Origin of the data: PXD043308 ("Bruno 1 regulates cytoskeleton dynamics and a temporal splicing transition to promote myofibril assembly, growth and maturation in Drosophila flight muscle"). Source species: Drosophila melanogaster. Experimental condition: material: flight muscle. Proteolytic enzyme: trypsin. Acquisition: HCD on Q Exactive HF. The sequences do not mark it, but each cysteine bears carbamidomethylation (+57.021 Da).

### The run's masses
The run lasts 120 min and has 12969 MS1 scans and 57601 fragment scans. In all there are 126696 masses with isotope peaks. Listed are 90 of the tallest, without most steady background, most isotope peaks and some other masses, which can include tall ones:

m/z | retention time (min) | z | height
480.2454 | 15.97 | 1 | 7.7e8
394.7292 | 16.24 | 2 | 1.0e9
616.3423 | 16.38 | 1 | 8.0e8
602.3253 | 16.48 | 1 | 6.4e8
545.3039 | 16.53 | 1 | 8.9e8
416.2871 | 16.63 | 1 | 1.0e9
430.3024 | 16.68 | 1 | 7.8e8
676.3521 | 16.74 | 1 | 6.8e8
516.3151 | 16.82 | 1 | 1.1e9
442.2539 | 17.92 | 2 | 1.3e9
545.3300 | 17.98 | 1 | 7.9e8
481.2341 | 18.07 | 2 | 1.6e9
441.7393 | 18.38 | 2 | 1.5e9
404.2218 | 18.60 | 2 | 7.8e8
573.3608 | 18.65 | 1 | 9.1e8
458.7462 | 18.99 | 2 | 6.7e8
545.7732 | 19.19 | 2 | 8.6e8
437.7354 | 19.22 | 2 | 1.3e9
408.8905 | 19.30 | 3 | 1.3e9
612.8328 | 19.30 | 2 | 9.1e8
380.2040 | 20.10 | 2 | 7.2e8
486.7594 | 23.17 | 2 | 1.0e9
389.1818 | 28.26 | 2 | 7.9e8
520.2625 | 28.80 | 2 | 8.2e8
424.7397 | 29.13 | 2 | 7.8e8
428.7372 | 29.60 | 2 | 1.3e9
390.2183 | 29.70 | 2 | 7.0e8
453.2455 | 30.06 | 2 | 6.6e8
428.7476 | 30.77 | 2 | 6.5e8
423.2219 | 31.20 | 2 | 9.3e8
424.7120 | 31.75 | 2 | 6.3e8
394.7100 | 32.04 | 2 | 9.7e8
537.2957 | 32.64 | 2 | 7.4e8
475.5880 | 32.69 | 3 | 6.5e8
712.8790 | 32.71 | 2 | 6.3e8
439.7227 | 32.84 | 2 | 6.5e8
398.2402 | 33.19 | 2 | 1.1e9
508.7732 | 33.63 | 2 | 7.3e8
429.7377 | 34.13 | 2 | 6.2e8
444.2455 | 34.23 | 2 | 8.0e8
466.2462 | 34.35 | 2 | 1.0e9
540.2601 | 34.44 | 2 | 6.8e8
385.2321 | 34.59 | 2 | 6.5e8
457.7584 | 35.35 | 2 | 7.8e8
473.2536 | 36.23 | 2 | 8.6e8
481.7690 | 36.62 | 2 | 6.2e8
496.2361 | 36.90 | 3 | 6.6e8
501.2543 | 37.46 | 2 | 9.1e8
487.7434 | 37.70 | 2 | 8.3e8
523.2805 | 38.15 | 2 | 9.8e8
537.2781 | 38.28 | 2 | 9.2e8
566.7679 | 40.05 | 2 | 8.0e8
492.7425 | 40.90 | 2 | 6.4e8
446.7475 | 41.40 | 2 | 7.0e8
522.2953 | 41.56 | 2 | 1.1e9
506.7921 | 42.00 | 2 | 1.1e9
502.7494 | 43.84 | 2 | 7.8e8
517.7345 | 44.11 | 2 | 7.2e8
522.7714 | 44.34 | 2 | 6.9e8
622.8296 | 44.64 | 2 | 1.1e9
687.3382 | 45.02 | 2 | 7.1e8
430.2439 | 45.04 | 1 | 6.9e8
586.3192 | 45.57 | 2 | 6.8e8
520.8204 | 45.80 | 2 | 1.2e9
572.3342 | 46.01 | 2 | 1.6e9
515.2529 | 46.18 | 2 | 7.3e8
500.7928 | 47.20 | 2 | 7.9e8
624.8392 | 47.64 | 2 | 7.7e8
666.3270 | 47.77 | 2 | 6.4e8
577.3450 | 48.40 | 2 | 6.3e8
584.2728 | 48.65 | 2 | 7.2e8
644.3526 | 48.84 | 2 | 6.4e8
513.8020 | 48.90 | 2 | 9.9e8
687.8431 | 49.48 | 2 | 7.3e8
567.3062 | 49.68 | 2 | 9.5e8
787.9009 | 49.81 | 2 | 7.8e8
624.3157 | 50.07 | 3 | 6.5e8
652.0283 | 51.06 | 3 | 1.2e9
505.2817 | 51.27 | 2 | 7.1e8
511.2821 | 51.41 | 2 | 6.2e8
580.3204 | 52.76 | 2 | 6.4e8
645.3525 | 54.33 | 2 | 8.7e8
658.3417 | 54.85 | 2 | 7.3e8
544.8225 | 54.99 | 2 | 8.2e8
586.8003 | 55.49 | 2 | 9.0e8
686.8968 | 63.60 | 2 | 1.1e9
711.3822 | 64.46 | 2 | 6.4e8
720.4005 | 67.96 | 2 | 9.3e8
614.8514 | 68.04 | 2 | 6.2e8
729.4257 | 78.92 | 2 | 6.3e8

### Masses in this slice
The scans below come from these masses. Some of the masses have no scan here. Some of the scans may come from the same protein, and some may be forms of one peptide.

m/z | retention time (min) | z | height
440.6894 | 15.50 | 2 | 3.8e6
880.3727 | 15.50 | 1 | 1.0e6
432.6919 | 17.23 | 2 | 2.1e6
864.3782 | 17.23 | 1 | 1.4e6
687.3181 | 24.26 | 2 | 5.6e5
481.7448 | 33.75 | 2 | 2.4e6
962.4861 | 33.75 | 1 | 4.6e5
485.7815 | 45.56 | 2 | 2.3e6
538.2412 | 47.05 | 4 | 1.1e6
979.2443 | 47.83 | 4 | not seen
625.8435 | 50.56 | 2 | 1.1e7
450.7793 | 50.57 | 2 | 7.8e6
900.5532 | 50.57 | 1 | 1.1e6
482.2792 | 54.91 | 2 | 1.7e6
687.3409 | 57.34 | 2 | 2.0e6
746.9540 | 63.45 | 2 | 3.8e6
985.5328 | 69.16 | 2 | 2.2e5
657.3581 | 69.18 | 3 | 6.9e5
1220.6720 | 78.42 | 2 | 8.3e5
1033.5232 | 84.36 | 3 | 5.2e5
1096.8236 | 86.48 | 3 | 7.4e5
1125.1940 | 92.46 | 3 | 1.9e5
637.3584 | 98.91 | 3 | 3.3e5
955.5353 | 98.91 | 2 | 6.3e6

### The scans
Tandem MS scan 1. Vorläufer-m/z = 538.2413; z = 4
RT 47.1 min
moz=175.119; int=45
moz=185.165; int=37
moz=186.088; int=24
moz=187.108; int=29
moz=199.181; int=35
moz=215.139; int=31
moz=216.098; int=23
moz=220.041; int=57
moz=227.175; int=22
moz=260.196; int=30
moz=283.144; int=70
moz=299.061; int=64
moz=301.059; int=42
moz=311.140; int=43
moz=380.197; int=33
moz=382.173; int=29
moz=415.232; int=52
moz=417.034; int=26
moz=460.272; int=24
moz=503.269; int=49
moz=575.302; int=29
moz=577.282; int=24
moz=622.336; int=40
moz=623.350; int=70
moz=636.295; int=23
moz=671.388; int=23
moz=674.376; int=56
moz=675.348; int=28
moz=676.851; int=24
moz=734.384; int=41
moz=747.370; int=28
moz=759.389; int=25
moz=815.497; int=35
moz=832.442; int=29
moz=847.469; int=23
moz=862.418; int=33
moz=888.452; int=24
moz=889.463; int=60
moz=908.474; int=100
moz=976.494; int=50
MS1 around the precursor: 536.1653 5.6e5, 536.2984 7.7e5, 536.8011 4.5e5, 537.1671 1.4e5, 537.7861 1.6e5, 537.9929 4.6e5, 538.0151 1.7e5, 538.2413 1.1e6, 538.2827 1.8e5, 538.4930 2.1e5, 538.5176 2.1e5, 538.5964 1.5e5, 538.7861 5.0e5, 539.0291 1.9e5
Peptide: YFAECEFENAHQPELHK isolated at M+1
Match confidence: uncertain
Could also be: YFAECEFENAHQ[Deamidated]PELHK - outside chance
Fragment assignments (top candidate): 283.14 a2, 311.14 b2, 382.17 b3, 623.35 y5, 734.38 y6-17, 888.45 y7, 889.46 y7+i

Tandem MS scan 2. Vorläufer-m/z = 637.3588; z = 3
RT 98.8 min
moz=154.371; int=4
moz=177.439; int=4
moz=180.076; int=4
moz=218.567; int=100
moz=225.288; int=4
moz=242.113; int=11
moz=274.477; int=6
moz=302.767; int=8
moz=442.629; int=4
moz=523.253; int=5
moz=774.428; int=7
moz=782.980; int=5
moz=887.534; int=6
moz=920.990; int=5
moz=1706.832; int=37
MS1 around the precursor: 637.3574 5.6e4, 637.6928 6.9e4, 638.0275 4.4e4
Peptide: [Acetyl]-AAGLEQLQGLLQSLGELK
Match confidence: uncertain
Could also be: -
Fragment assignments: 242.11 b3, 774.43 y7, 887.53 y8

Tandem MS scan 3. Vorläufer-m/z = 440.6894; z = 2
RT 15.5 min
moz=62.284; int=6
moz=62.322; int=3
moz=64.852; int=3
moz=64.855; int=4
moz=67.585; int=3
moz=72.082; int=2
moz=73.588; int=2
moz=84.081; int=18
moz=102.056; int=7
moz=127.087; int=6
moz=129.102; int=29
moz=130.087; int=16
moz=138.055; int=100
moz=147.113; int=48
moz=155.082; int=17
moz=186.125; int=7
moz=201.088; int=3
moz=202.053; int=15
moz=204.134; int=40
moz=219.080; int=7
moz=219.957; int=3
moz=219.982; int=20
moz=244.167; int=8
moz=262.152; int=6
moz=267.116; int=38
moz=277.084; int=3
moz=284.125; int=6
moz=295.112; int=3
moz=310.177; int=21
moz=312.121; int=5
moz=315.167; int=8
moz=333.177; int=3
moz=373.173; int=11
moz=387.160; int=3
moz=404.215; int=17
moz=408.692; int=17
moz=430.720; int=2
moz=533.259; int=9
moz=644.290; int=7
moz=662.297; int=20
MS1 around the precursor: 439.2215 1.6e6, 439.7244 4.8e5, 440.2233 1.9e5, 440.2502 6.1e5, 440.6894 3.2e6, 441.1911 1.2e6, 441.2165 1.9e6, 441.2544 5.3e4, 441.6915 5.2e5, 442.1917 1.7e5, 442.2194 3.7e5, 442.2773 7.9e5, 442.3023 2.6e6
Peptide: AM[Oxidation]EEAEGK
Match confidence: secure
Could also be: -
Fragment assignments: 84.08 Imm-K-17, 102.06 Imm-E, 129.10 y1-18, 130.09 y1-17, 147.11 y1, 155.08 b2-64, 186.13 y2-18, 204.13 y2, 219.08 b2, 284.13 b3-64, 315.17 y3-18, 333.18 y3, 404.22 y4, 408.69 prec-64^2, 533.26 y5, 644.29 y6-18, 662.30 y6

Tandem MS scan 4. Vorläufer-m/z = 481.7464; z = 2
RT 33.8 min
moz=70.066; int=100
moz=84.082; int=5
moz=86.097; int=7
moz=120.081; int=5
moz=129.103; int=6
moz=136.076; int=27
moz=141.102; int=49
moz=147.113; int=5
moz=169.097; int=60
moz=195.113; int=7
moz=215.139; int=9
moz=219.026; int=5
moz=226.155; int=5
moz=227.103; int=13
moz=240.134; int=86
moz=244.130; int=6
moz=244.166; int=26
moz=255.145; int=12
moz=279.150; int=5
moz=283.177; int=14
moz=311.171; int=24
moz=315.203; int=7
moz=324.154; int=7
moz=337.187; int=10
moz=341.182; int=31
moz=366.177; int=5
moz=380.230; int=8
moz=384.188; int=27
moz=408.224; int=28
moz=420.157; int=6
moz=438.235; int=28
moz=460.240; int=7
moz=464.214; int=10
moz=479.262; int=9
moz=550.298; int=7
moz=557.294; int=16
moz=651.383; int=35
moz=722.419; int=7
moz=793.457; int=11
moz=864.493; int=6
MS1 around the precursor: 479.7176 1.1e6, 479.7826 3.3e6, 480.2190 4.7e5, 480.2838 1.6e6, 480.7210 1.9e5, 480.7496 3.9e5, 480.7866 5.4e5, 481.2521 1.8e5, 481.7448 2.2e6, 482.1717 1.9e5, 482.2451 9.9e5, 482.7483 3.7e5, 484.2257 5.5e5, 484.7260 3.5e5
Peptide: ELYPPESK
Match confidence: probable
Could also be: -
Fragment assignments: 70.07 Imm-P, 84.08 Imm-K-17, 86.10 Imm-L/I, 129.10 y1-18, 136.08 Imm-Y, 147.11 y1, 215.14 a2, 279.15 y5^2, 324.15 int(PPE), 408.22 y7-18^2, 460.24 y4, 557.29 y5

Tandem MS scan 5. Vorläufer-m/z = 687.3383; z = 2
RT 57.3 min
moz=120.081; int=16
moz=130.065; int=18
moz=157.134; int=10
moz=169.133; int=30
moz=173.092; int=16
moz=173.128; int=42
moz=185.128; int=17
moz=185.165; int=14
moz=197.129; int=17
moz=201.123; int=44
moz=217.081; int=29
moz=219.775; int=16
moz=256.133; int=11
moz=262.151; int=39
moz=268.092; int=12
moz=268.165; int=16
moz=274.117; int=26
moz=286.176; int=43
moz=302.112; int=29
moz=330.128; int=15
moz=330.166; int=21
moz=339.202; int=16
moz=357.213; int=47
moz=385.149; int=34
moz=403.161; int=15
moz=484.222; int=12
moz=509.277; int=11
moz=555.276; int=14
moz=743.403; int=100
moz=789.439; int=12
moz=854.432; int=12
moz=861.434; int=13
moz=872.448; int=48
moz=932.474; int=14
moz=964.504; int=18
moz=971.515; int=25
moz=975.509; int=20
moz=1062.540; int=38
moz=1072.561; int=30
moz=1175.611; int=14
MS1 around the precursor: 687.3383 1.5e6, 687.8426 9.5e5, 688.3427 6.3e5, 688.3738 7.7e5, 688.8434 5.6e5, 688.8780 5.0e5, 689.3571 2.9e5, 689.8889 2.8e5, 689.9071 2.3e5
Peptide: DWTVEPVGLDSR
Match confidence: probable
Could also be: -
Fragment assignments: 262.15 y2, 274.12 a2, 302.11 b2, 330.17 int(TVE), 385.15 b3-18, 403.16 b3, 484.22 b4-18, 743.40 y7, 854.43 y8-18, 872.45 y8, 971.52 y9, 1072.56 y10

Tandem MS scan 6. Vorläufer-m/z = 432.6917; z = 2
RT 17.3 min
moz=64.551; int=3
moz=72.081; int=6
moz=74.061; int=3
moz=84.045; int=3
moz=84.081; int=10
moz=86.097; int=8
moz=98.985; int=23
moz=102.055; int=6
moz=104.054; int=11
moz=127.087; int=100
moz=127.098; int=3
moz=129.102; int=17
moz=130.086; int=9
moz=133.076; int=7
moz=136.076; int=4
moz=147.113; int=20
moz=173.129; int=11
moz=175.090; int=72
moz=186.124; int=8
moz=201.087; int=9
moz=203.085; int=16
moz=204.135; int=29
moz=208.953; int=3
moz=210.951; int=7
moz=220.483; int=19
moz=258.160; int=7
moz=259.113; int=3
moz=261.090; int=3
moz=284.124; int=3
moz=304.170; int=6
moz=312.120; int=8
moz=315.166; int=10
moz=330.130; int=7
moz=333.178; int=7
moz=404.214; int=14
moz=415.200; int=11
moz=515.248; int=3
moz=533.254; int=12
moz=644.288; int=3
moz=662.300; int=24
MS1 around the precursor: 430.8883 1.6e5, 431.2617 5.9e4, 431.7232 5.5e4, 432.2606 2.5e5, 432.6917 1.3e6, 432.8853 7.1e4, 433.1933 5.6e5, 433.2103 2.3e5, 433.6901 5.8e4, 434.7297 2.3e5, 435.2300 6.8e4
Compared with scan 3, this peptide measures about 16.00 Da lighter. Recurring here: scan 3's y1, y2, y3, y4, y5 and y6. Moved by the same mass: that scan's b2 to 203.09.
Peptide: AMEEAEGK
Match confidence: secure
Could also be: -
Fragment assignments: 84.05 Imm-E-18, 84.08 Imm-K-17, 102.06 Imm-E, 104.05 Imm-M, 129.10 y1-18, 130.09 y1-17, 147.11 y1, 175.09 a2, 186.12 y2-18, 201.09 int(EA), 203.09 b2, 204.14 y2, 261.09 int(ME), 312.12 int(EEA-18), 315.17 y3-18, 330.13 int(EEA), 333.18 y3, 404.21 y4, 515.25 y5-18, 533.25 y5, 644.29 y6-18, 662.30 y6

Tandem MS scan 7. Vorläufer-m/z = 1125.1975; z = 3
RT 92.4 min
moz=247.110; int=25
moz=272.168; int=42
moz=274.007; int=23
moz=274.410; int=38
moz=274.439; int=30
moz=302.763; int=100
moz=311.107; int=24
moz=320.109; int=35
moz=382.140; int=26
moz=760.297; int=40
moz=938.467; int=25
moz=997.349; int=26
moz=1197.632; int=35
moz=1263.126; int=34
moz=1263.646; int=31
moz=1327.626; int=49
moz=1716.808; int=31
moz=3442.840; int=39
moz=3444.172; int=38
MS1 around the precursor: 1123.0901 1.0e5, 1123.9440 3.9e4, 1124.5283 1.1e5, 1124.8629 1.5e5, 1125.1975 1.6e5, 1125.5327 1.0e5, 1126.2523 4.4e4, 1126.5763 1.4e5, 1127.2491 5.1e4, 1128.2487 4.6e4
Peptide: MGMYM[Oxidation]AFPVTLFHLFNQPEYFEEWVTK isolated at M+2
Match confidence: uncertain
Could also be: MGMYM[Oxidation]AFPVTLFHLFN[Deamidated]QPEYFEEWVTK isolated at M+1 - outside chance
Fragment assignments (top candidate): 320.11 b3, 382.14 int(YM[Oxidation]A), 938.47 y7, 1327.63 y10, 1716.81 y13

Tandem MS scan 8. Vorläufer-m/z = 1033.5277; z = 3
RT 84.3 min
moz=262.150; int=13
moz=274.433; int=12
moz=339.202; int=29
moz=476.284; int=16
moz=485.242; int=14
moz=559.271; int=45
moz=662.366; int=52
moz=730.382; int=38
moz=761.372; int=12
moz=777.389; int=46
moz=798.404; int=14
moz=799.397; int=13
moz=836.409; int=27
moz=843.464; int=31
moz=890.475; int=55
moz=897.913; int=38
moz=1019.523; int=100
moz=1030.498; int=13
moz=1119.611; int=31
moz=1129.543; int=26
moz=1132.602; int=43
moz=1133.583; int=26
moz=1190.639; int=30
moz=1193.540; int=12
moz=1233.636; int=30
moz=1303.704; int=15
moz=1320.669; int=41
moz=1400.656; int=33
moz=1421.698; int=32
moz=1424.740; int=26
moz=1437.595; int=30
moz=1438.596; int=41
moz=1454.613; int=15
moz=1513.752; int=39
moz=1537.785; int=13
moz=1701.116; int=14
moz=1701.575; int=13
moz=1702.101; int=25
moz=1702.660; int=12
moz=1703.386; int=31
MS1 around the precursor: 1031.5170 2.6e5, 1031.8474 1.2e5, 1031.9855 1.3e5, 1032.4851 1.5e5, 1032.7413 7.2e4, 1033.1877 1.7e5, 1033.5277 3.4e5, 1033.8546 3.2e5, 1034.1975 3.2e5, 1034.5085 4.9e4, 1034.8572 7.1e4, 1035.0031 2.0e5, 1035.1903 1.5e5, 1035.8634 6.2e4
Peptide: LTTYSPTHDLVDGLYTSTLELDWTLSR isolated at M+1
Match confidence: probable
Could also be: -
Fragment assignments: 262.15 y2, 476.28 y4, 662.37 y5, 777.39 y6, 890.48 y7, 1019.52 y8, 1129.54 b10, 1132.60 y9, 1233.64 y10, 1320.67 y11, 1400.66 b13, 1513.75 b14

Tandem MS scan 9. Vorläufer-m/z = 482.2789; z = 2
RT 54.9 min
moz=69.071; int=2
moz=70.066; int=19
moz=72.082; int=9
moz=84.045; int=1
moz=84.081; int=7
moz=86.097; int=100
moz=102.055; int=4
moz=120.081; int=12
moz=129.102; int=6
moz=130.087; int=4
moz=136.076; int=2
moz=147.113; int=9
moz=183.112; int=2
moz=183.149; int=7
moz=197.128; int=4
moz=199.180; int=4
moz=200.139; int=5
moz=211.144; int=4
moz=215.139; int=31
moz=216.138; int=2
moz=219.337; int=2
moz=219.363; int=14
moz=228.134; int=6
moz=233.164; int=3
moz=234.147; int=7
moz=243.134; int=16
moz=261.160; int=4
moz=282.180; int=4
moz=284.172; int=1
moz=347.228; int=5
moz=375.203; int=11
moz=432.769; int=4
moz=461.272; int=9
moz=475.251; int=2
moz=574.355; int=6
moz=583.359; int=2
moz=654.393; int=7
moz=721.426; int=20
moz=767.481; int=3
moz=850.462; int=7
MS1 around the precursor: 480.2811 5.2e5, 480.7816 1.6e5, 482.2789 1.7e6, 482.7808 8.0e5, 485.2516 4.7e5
Peptide: IEFLNLSK
Match confidence: secure
Could also be: -
Fragment assignments: 84.05 Imm-E-18, 84.08 Imm-K-17, 86.10 Imm-L/I, 102.06 Imm-E, 120.08 Imm-F, 129.10 y1-18, 130.09 y1-17, 147.11 y1, 200.14 int(LN-28), 215.14 a2, 228.13 int(LN), 233.16 int(FL-28), 234.15 y2, 243.13 b2, 261.16 int(FL), 347.23 y3, 375.20 int(FLN), 461.27 y4, 574.36 y5, 721.43 y6, 850.46 y7

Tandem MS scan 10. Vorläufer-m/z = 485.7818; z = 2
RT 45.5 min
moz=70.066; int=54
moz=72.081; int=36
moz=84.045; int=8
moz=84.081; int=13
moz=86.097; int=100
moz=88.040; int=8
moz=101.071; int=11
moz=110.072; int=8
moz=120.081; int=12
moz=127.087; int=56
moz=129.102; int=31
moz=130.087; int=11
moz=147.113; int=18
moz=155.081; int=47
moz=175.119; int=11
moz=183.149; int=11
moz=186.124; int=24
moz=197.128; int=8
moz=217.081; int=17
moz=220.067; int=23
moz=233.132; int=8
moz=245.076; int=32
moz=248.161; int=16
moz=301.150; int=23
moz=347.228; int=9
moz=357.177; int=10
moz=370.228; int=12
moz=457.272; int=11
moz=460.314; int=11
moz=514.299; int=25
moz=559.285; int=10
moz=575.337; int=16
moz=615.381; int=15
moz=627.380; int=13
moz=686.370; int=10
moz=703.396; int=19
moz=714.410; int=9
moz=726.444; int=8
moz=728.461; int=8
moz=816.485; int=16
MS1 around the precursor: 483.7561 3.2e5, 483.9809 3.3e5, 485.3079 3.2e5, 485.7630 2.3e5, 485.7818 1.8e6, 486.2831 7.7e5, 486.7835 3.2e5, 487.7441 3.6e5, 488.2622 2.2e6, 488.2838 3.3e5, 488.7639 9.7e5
Peptide: GPLQDIVTK
Match confidence: secure
Could also be: -
Fragment assignments: 70.07 Imm-P, 72.08 Imm-V, 84.05 Imm-Q-17, 84.08 Imm-K-17, 86.10 Imm-L/I, 88.04 Imm-D, 101.07 Imm-Q, 127.09 a2, 129.10 y1-18, 130.09 y1-17, 147.11 y1, 155.08 b2, 248.16 y2, 347.23 y3, 357.18 int(LQD), 457.27 y8^2, 460.31 y4, 575.34 y5, 686.37 y6-17, 703.40 y6, 816.49 y7

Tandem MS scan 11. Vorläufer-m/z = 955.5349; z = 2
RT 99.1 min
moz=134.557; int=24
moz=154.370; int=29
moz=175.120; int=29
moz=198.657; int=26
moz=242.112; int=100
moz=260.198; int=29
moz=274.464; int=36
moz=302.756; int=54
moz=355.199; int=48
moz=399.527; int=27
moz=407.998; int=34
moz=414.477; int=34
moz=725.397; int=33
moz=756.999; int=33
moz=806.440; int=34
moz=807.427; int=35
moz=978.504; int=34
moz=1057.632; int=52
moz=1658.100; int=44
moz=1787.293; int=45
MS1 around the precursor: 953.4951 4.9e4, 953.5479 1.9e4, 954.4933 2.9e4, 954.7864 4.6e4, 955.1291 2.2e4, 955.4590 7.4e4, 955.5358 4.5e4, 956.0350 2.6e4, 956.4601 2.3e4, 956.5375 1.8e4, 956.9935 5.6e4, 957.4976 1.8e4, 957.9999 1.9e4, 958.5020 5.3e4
Peptide: [Acetyl]-AAGLEQLQGLLQSLGELK
Match confidence: probable
Could also be: -
Fragment assignments: 242.11 b3, 260.20 y2, 355.20 b4, 1057.63 y10

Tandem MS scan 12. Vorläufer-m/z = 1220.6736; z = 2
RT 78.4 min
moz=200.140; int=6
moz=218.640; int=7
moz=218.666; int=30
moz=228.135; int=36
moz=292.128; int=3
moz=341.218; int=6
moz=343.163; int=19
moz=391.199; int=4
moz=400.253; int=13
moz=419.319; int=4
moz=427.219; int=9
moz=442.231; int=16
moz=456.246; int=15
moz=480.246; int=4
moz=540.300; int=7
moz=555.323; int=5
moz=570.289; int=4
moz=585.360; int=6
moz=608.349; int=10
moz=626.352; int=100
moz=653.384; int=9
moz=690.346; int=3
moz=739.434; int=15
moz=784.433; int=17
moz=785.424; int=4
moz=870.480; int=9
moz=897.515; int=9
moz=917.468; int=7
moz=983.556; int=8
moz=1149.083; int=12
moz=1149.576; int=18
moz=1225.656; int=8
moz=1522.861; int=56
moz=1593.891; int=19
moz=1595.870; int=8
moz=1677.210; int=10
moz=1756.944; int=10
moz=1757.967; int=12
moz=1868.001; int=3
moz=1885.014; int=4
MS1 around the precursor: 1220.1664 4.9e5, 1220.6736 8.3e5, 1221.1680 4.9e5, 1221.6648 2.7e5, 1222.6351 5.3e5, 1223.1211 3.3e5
Peptide: INLDVQYAPTVEILMIPEGPVK isolated at M+1
Match confidence: secure
Could also be: -
Fragment assignments: 200.14 a2, 228.14 b2, 292.13 int(QY), 341.22 b3, 343.16 int(NLD), 391.20 int(VQY), 400.25 y4, 427.22 int(PTVE), 442.23 int(NLDV), 456.25 b4, 480.25 int(PEGPV), 540.30 int(PTVEI), 555.32 b5, 608.35 y6-18, 626.35 y6, 653.38 int(PTVEIL), 739.43 y7, 870.48 y8, 917.47 b8, 983.56 y9, 1522.86 y14, 1593.89 y15, 1756.94 y16, 1868.00 y17-17, 1885.01 y17

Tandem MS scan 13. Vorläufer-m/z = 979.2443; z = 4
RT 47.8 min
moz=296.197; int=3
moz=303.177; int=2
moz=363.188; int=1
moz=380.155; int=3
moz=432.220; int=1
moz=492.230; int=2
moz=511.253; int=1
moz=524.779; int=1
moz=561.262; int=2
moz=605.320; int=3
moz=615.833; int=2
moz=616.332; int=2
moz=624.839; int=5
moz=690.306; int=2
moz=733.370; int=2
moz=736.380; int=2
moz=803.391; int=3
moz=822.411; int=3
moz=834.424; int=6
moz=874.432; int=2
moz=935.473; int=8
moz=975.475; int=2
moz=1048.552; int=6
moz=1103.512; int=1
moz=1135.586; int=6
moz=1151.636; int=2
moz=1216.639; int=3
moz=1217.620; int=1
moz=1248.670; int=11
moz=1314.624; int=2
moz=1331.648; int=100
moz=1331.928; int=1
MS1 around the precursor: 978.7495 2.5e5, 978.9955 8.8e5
Peptide: no reliable match

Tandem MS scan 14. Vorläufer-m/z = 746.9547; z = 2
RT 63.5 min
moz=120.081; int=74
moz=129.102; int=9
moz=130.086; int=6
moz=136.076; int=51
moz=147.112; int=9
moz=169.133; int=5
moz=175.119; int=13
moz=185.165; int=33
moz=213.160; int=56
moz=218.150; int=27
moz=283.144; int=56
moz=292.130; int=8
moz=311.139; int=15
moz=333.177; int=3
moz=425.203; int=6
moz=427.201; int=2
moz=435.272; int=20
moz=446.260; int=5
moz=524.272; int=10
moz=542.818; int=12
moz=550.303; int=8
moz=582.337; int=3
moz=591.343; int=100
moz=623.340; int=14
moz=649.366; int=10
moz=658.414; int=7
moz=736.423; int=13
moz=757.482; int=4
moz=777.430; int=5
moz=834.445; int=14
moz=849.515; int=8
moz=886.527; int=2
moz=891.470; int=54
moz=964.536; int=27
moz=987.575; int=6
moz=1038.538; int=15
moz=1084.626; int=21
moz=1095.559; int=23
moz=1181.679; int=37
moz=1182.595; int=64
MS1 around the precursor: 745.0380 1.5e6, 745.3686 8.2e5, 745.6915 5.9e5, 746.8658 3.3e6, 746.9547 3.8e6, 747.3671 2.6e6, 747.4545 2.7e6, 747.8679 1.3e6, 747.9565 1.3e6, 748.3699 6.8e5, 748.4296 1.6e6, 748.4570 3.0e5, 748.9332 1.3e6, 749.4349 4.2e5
Peptide: VLVPPTEVVILDAK
Match confidence: secure
Could also be: -
Fragment assignments: 129.10 y1-18, 130.09 y1-17, 147.11 y1, 185.17 a2, 213.16 b2, 218.15 y2, 333.18 y3, 425.20 int(PPTE), 446.26 y4, 524.27 int(PPTEV), 542.82 y10^2, 582.34 y11-18^2, 591.34 y11^2, 623.34 int(PPTEVV), 658.41 y6, 736.42 b7, 757.48 y7, 886.53 y8, 987.58 y9, 1084.63 y10, 1181.68 y11
Probably co-isolated: FYSGFGGQVDFIR, 2+, precursor 746.86. Ions: 175.12 y1, 311.14 b2, 435.27 y3, 649.37 y5, 777.43 y6, 834.45 y7, 891.47 y8, 1038.54 y9, 1095.56 y10, 1182.60 y11

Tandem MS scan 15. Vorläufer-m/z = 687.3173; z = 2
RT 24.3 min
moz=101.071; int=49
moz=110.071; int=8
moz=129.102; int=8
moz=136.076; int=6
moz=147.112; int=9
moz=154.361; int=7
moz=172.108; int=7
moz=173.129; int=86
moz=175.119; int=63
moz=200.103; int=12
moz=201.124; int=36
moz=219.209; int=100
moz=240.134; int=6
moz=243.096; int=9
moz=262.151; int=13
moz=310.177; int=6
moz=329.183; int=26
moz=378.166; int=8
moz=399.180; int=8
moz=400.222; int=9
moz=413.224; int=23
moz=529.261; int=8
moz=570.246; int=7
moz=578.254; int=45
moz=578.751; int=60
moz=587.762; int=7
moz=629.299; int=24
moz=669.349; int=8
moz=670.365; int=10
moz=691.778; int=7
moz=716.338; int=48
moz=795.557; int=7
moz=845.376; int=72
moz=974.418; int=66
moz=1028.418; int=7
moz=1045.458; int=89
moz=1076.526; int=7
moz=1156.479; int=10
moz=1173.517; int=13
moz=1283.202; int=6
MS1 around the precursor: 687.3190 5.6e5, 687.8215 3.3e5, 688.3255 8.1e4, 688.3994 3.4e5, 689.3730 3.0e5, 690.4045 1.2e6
Peptide: SLQAEESSETHR
Match confidence: secure
Could also be: -
Fragment assignments: 101.07 Imm-Q, 110.07 Imm-H, 172.11 int(QA-28), 173.13 a2, 175.12 y1, 200.10 int(QA), 201.12 b2, 329.18 b3, 400.22 b4, 413.22 y3, 529.26 b5, 578.25 y10-18^2, 578.75 y10-17^2, 629.30 y5, 716.34 y6, 845.38 y7, 974.42 y8, 1028.42 y9-17, 1045.46 y9, 1156.48 y10-17, 1173.52 y10

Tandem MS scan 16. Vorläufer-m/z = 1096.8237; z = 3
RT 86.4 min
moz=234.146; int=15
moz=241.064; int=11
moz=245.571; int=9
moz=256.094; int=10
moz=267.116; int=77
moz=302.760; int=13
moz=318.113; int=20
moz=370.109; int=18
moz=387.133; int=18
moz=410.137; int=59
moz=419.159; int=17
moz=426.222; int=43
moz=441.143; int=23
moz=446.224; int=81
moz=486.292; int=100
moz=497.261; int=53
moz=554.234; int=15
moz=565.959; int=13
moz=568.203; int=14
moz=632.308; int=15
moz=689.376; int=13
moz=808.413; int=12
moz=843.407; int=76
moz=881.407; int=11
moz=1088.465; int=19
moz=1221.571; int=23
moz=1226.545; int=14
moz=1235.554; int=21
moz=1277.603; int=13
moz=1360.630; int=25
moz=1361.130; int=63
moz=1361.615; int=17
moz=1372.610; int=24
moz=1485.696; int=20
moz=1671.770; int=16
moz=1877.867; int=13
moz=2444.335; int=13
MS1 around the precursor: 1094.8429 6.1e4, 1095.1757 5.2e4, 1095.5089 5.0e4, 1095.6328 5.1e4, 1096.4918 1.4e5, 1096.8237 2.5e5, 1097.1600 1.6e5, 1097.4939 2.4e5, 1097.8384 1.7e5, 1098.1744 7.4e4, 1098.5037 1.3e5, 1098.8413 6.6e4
Peptide: YMDASPATGDFESMLSVLHFNMPNWPDSK isolated at M+1
Match confidence: probable
Could also be: -
Fragment assignments: 234.15 y2, 267.12 a2, 318.11 int(MDA), 410.14 b3, 446.22 y4, 568.20 b5, 632.31 y5, 843.41 y7, 1088.47 y9, 1235.55 y10, 1360.63 y24^2, 1361.13 y24^2+i, 1372.61 y11, 1485.70 y12, 1671.77 y14

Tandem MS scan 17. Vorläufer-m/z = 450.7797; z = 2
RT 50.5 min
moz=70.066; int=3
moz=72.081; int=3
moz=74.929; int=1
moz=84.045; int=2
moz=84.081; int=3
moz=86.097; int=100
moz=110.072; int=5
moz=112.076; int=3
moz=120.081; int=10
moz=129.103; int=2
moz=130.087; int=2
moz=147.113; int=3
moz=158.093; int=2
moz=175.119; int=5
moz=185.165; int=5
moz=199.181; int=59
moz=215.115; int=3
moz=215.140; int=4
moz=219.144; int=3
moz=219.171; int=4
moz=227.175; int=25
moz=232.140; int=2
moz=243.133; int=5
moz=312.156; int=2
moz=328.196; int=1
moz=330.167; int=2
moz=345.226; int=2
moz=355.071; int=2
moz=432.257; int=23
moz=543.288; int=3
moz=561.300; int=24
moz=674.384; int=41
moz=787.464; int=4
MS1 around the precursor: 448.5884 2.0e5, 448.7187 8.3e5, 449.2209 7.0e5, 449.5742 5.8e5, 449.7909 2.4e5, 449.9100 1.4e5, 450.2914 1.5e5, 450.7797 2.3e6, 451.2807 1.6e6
Peptide: LLLESIGR
Match confidence: secure
Could also be: -
Fragment assignments: 84.05 Imm-E-18, 86.10 Imm-L/I, 158.09 y1-17, 175.12 y1, 199.18 a2, 215.12 y2-17, 215.14 int(LE-28), 227.18 b2, 232.14 y2, 243.13 int(LE), 312.16 int(LES-18), 328.20 y3-17, 330.17 int(LES), 345.23 y3, 432.26 y4, 543.29 y5-18, 561.30 y5, 674.38 y6, 787.46 y7

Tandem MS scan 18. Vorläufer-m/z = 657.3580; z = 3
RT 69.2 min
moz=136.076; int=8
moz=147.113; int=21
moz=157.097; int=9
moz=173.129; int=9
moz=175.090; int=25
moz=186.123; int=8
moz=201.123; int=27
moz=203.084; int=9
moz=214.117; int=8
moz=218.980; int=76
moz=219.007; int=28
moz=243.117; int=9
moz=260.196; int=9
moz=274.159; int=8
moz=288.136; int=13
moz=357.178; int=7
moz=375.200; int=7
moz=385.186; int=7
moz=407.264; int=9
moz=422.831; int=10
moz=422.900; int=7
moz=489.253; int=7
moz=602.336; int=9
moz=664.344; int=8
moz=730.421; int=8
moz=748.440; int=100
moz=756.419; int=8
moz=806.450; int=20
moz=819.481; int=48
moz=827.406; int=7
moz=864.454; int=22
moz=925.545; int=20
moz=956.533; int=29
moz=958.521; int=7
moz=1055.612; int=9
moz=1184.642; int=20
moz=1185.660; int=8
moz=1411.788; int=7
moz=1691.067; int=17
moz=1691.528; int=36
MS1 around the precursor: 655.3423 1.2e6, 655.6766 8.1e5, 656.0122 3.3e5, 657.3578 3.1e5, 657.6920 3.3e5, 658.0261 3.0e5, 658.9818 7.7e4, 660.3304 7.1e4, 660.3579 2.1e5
Peptide: GVMATVNLEVHAPPFFIK
Match confidence: secure
Could also be: -
Fragment assignments: 147.11 y1, 157.10 b2, 173.13 int(TV-28), 175.09 int(MA-28), 186.12 int(VN-28), 201.12 int(TV), 203.08 int(MA), 214.12 int(VN), 260.20 y2, 288.14 b3, 357.18 int(NLE), 407.26 y3, 602.34 int(PPFFI), 748.44 y6, 806.45 y14^2, 819.48 y7, 956.53 y8, 1055.61 y9, 1184.64 y10

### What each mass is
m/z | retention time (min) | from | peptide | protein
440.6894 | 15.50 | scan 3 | AM[Oxidation]EEAEGK | GEO10187p1 (Q4QPR8)
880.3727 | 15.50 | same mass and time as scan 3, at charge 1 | AM[Oxidation]EEAEGK | GEO10187p1 (Q4QPR8)
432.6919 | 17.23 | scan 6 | AMEEAEGK | GEO10187p1 (Q4QPR8)
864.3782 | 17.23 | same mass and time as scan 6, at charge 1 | AMEEAEGK | GEO10187p1 (Q4QPR8)
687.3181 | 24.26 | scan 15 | SLQAEESSETHR | MIP04546p (C6SUV9)
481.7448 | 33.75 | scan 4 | ELYPPESK | GEO10187p1 (Q4QPR8)
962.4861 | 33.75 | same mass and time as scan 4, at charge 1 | ELYPPESK | GEO10187p1 (Q4QPR8)
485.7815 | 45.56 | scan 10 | GPLQDIVTK | nrm
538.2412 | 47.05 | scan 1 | YFAECEFENAHQPELHK isolated at M+1 (uncertain) | MIP04546p (C6SUV9), if the peptide is right
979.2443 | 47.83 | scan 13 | unassigned | -
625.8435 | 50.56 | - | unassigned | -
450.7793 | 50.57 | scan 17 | LLLESIGR | nrm
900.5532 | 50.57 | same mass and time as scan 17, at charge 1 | LLLESIGR | nrm
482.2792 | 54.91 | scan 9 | IEFLNLSK | MIP04546p (C6SUV9)
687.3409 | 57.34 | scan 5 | DWTVEPVGLDSR | nrm
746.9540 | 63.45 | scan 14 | VLVPPTEVVILDAK | nrm
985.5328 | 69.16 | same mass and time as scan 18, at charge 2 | GVMATVNLEVHAPPFFIK | nrm
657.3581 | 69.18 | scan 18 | GVMATVNLEVHAPPFFIK | nrm
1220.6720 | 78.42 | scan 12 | INLDVQYAPTVEILMIPEGPVK isolated at M+1 | nrm
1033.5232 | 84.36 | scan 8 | LTTYSPTHDLVDGLYTSTLELDWTLSR isolated at M+1 | nrm
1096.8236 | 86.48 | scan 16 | YMDASPATGDFESMLSVLHFNMPNWPDSK isolated at M+1 | nrm
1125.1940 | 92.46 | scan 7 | MGMYM[Oxidation]AFPVTLFHLFNQPEYFEEWVTK isolated at M+2 (only a guess) | GEO10187p1 (Q4QPR8), if the peptide is right
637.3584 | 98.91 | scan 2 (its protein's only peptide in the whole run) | [Acetyl]-AAGLEQLQGLLQSLGELK (uncertain) | Rtnl1-RD, if the peptide is right (rests on one peptide)
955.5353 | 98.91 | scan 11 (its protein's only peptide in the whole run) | [Acetyl]-AAGLEQLQGLLQSLGELK | Rtnl1-RD (rests on one peptide)

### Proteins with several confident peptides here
- Scans 3, 4 and 6: 2 peptides of GEO10187p1 (Dmel\CG14483, Q4QPR8). These scans cover residues 41-48 and 72-79 of its 82 residues. Scan 7 may belong here too.
- Scans 5, 8, 10, 12, 14, 16, 17 and 18: 8 peptides of Neuromusculin, isoform E (nrm, M9NE05). These scans cover residues 151-164, 207-233, 467-488, 542-549, 623-643, 657-674 and 725-753 of its 2192 residues.
- Scans 9 and 15: 2 peptides of MIP04546p (CG12214-RB, C6SUV9). These scans cover residues 113-120 and 245-256 of its 459 residues. Scan 1 may belong here too.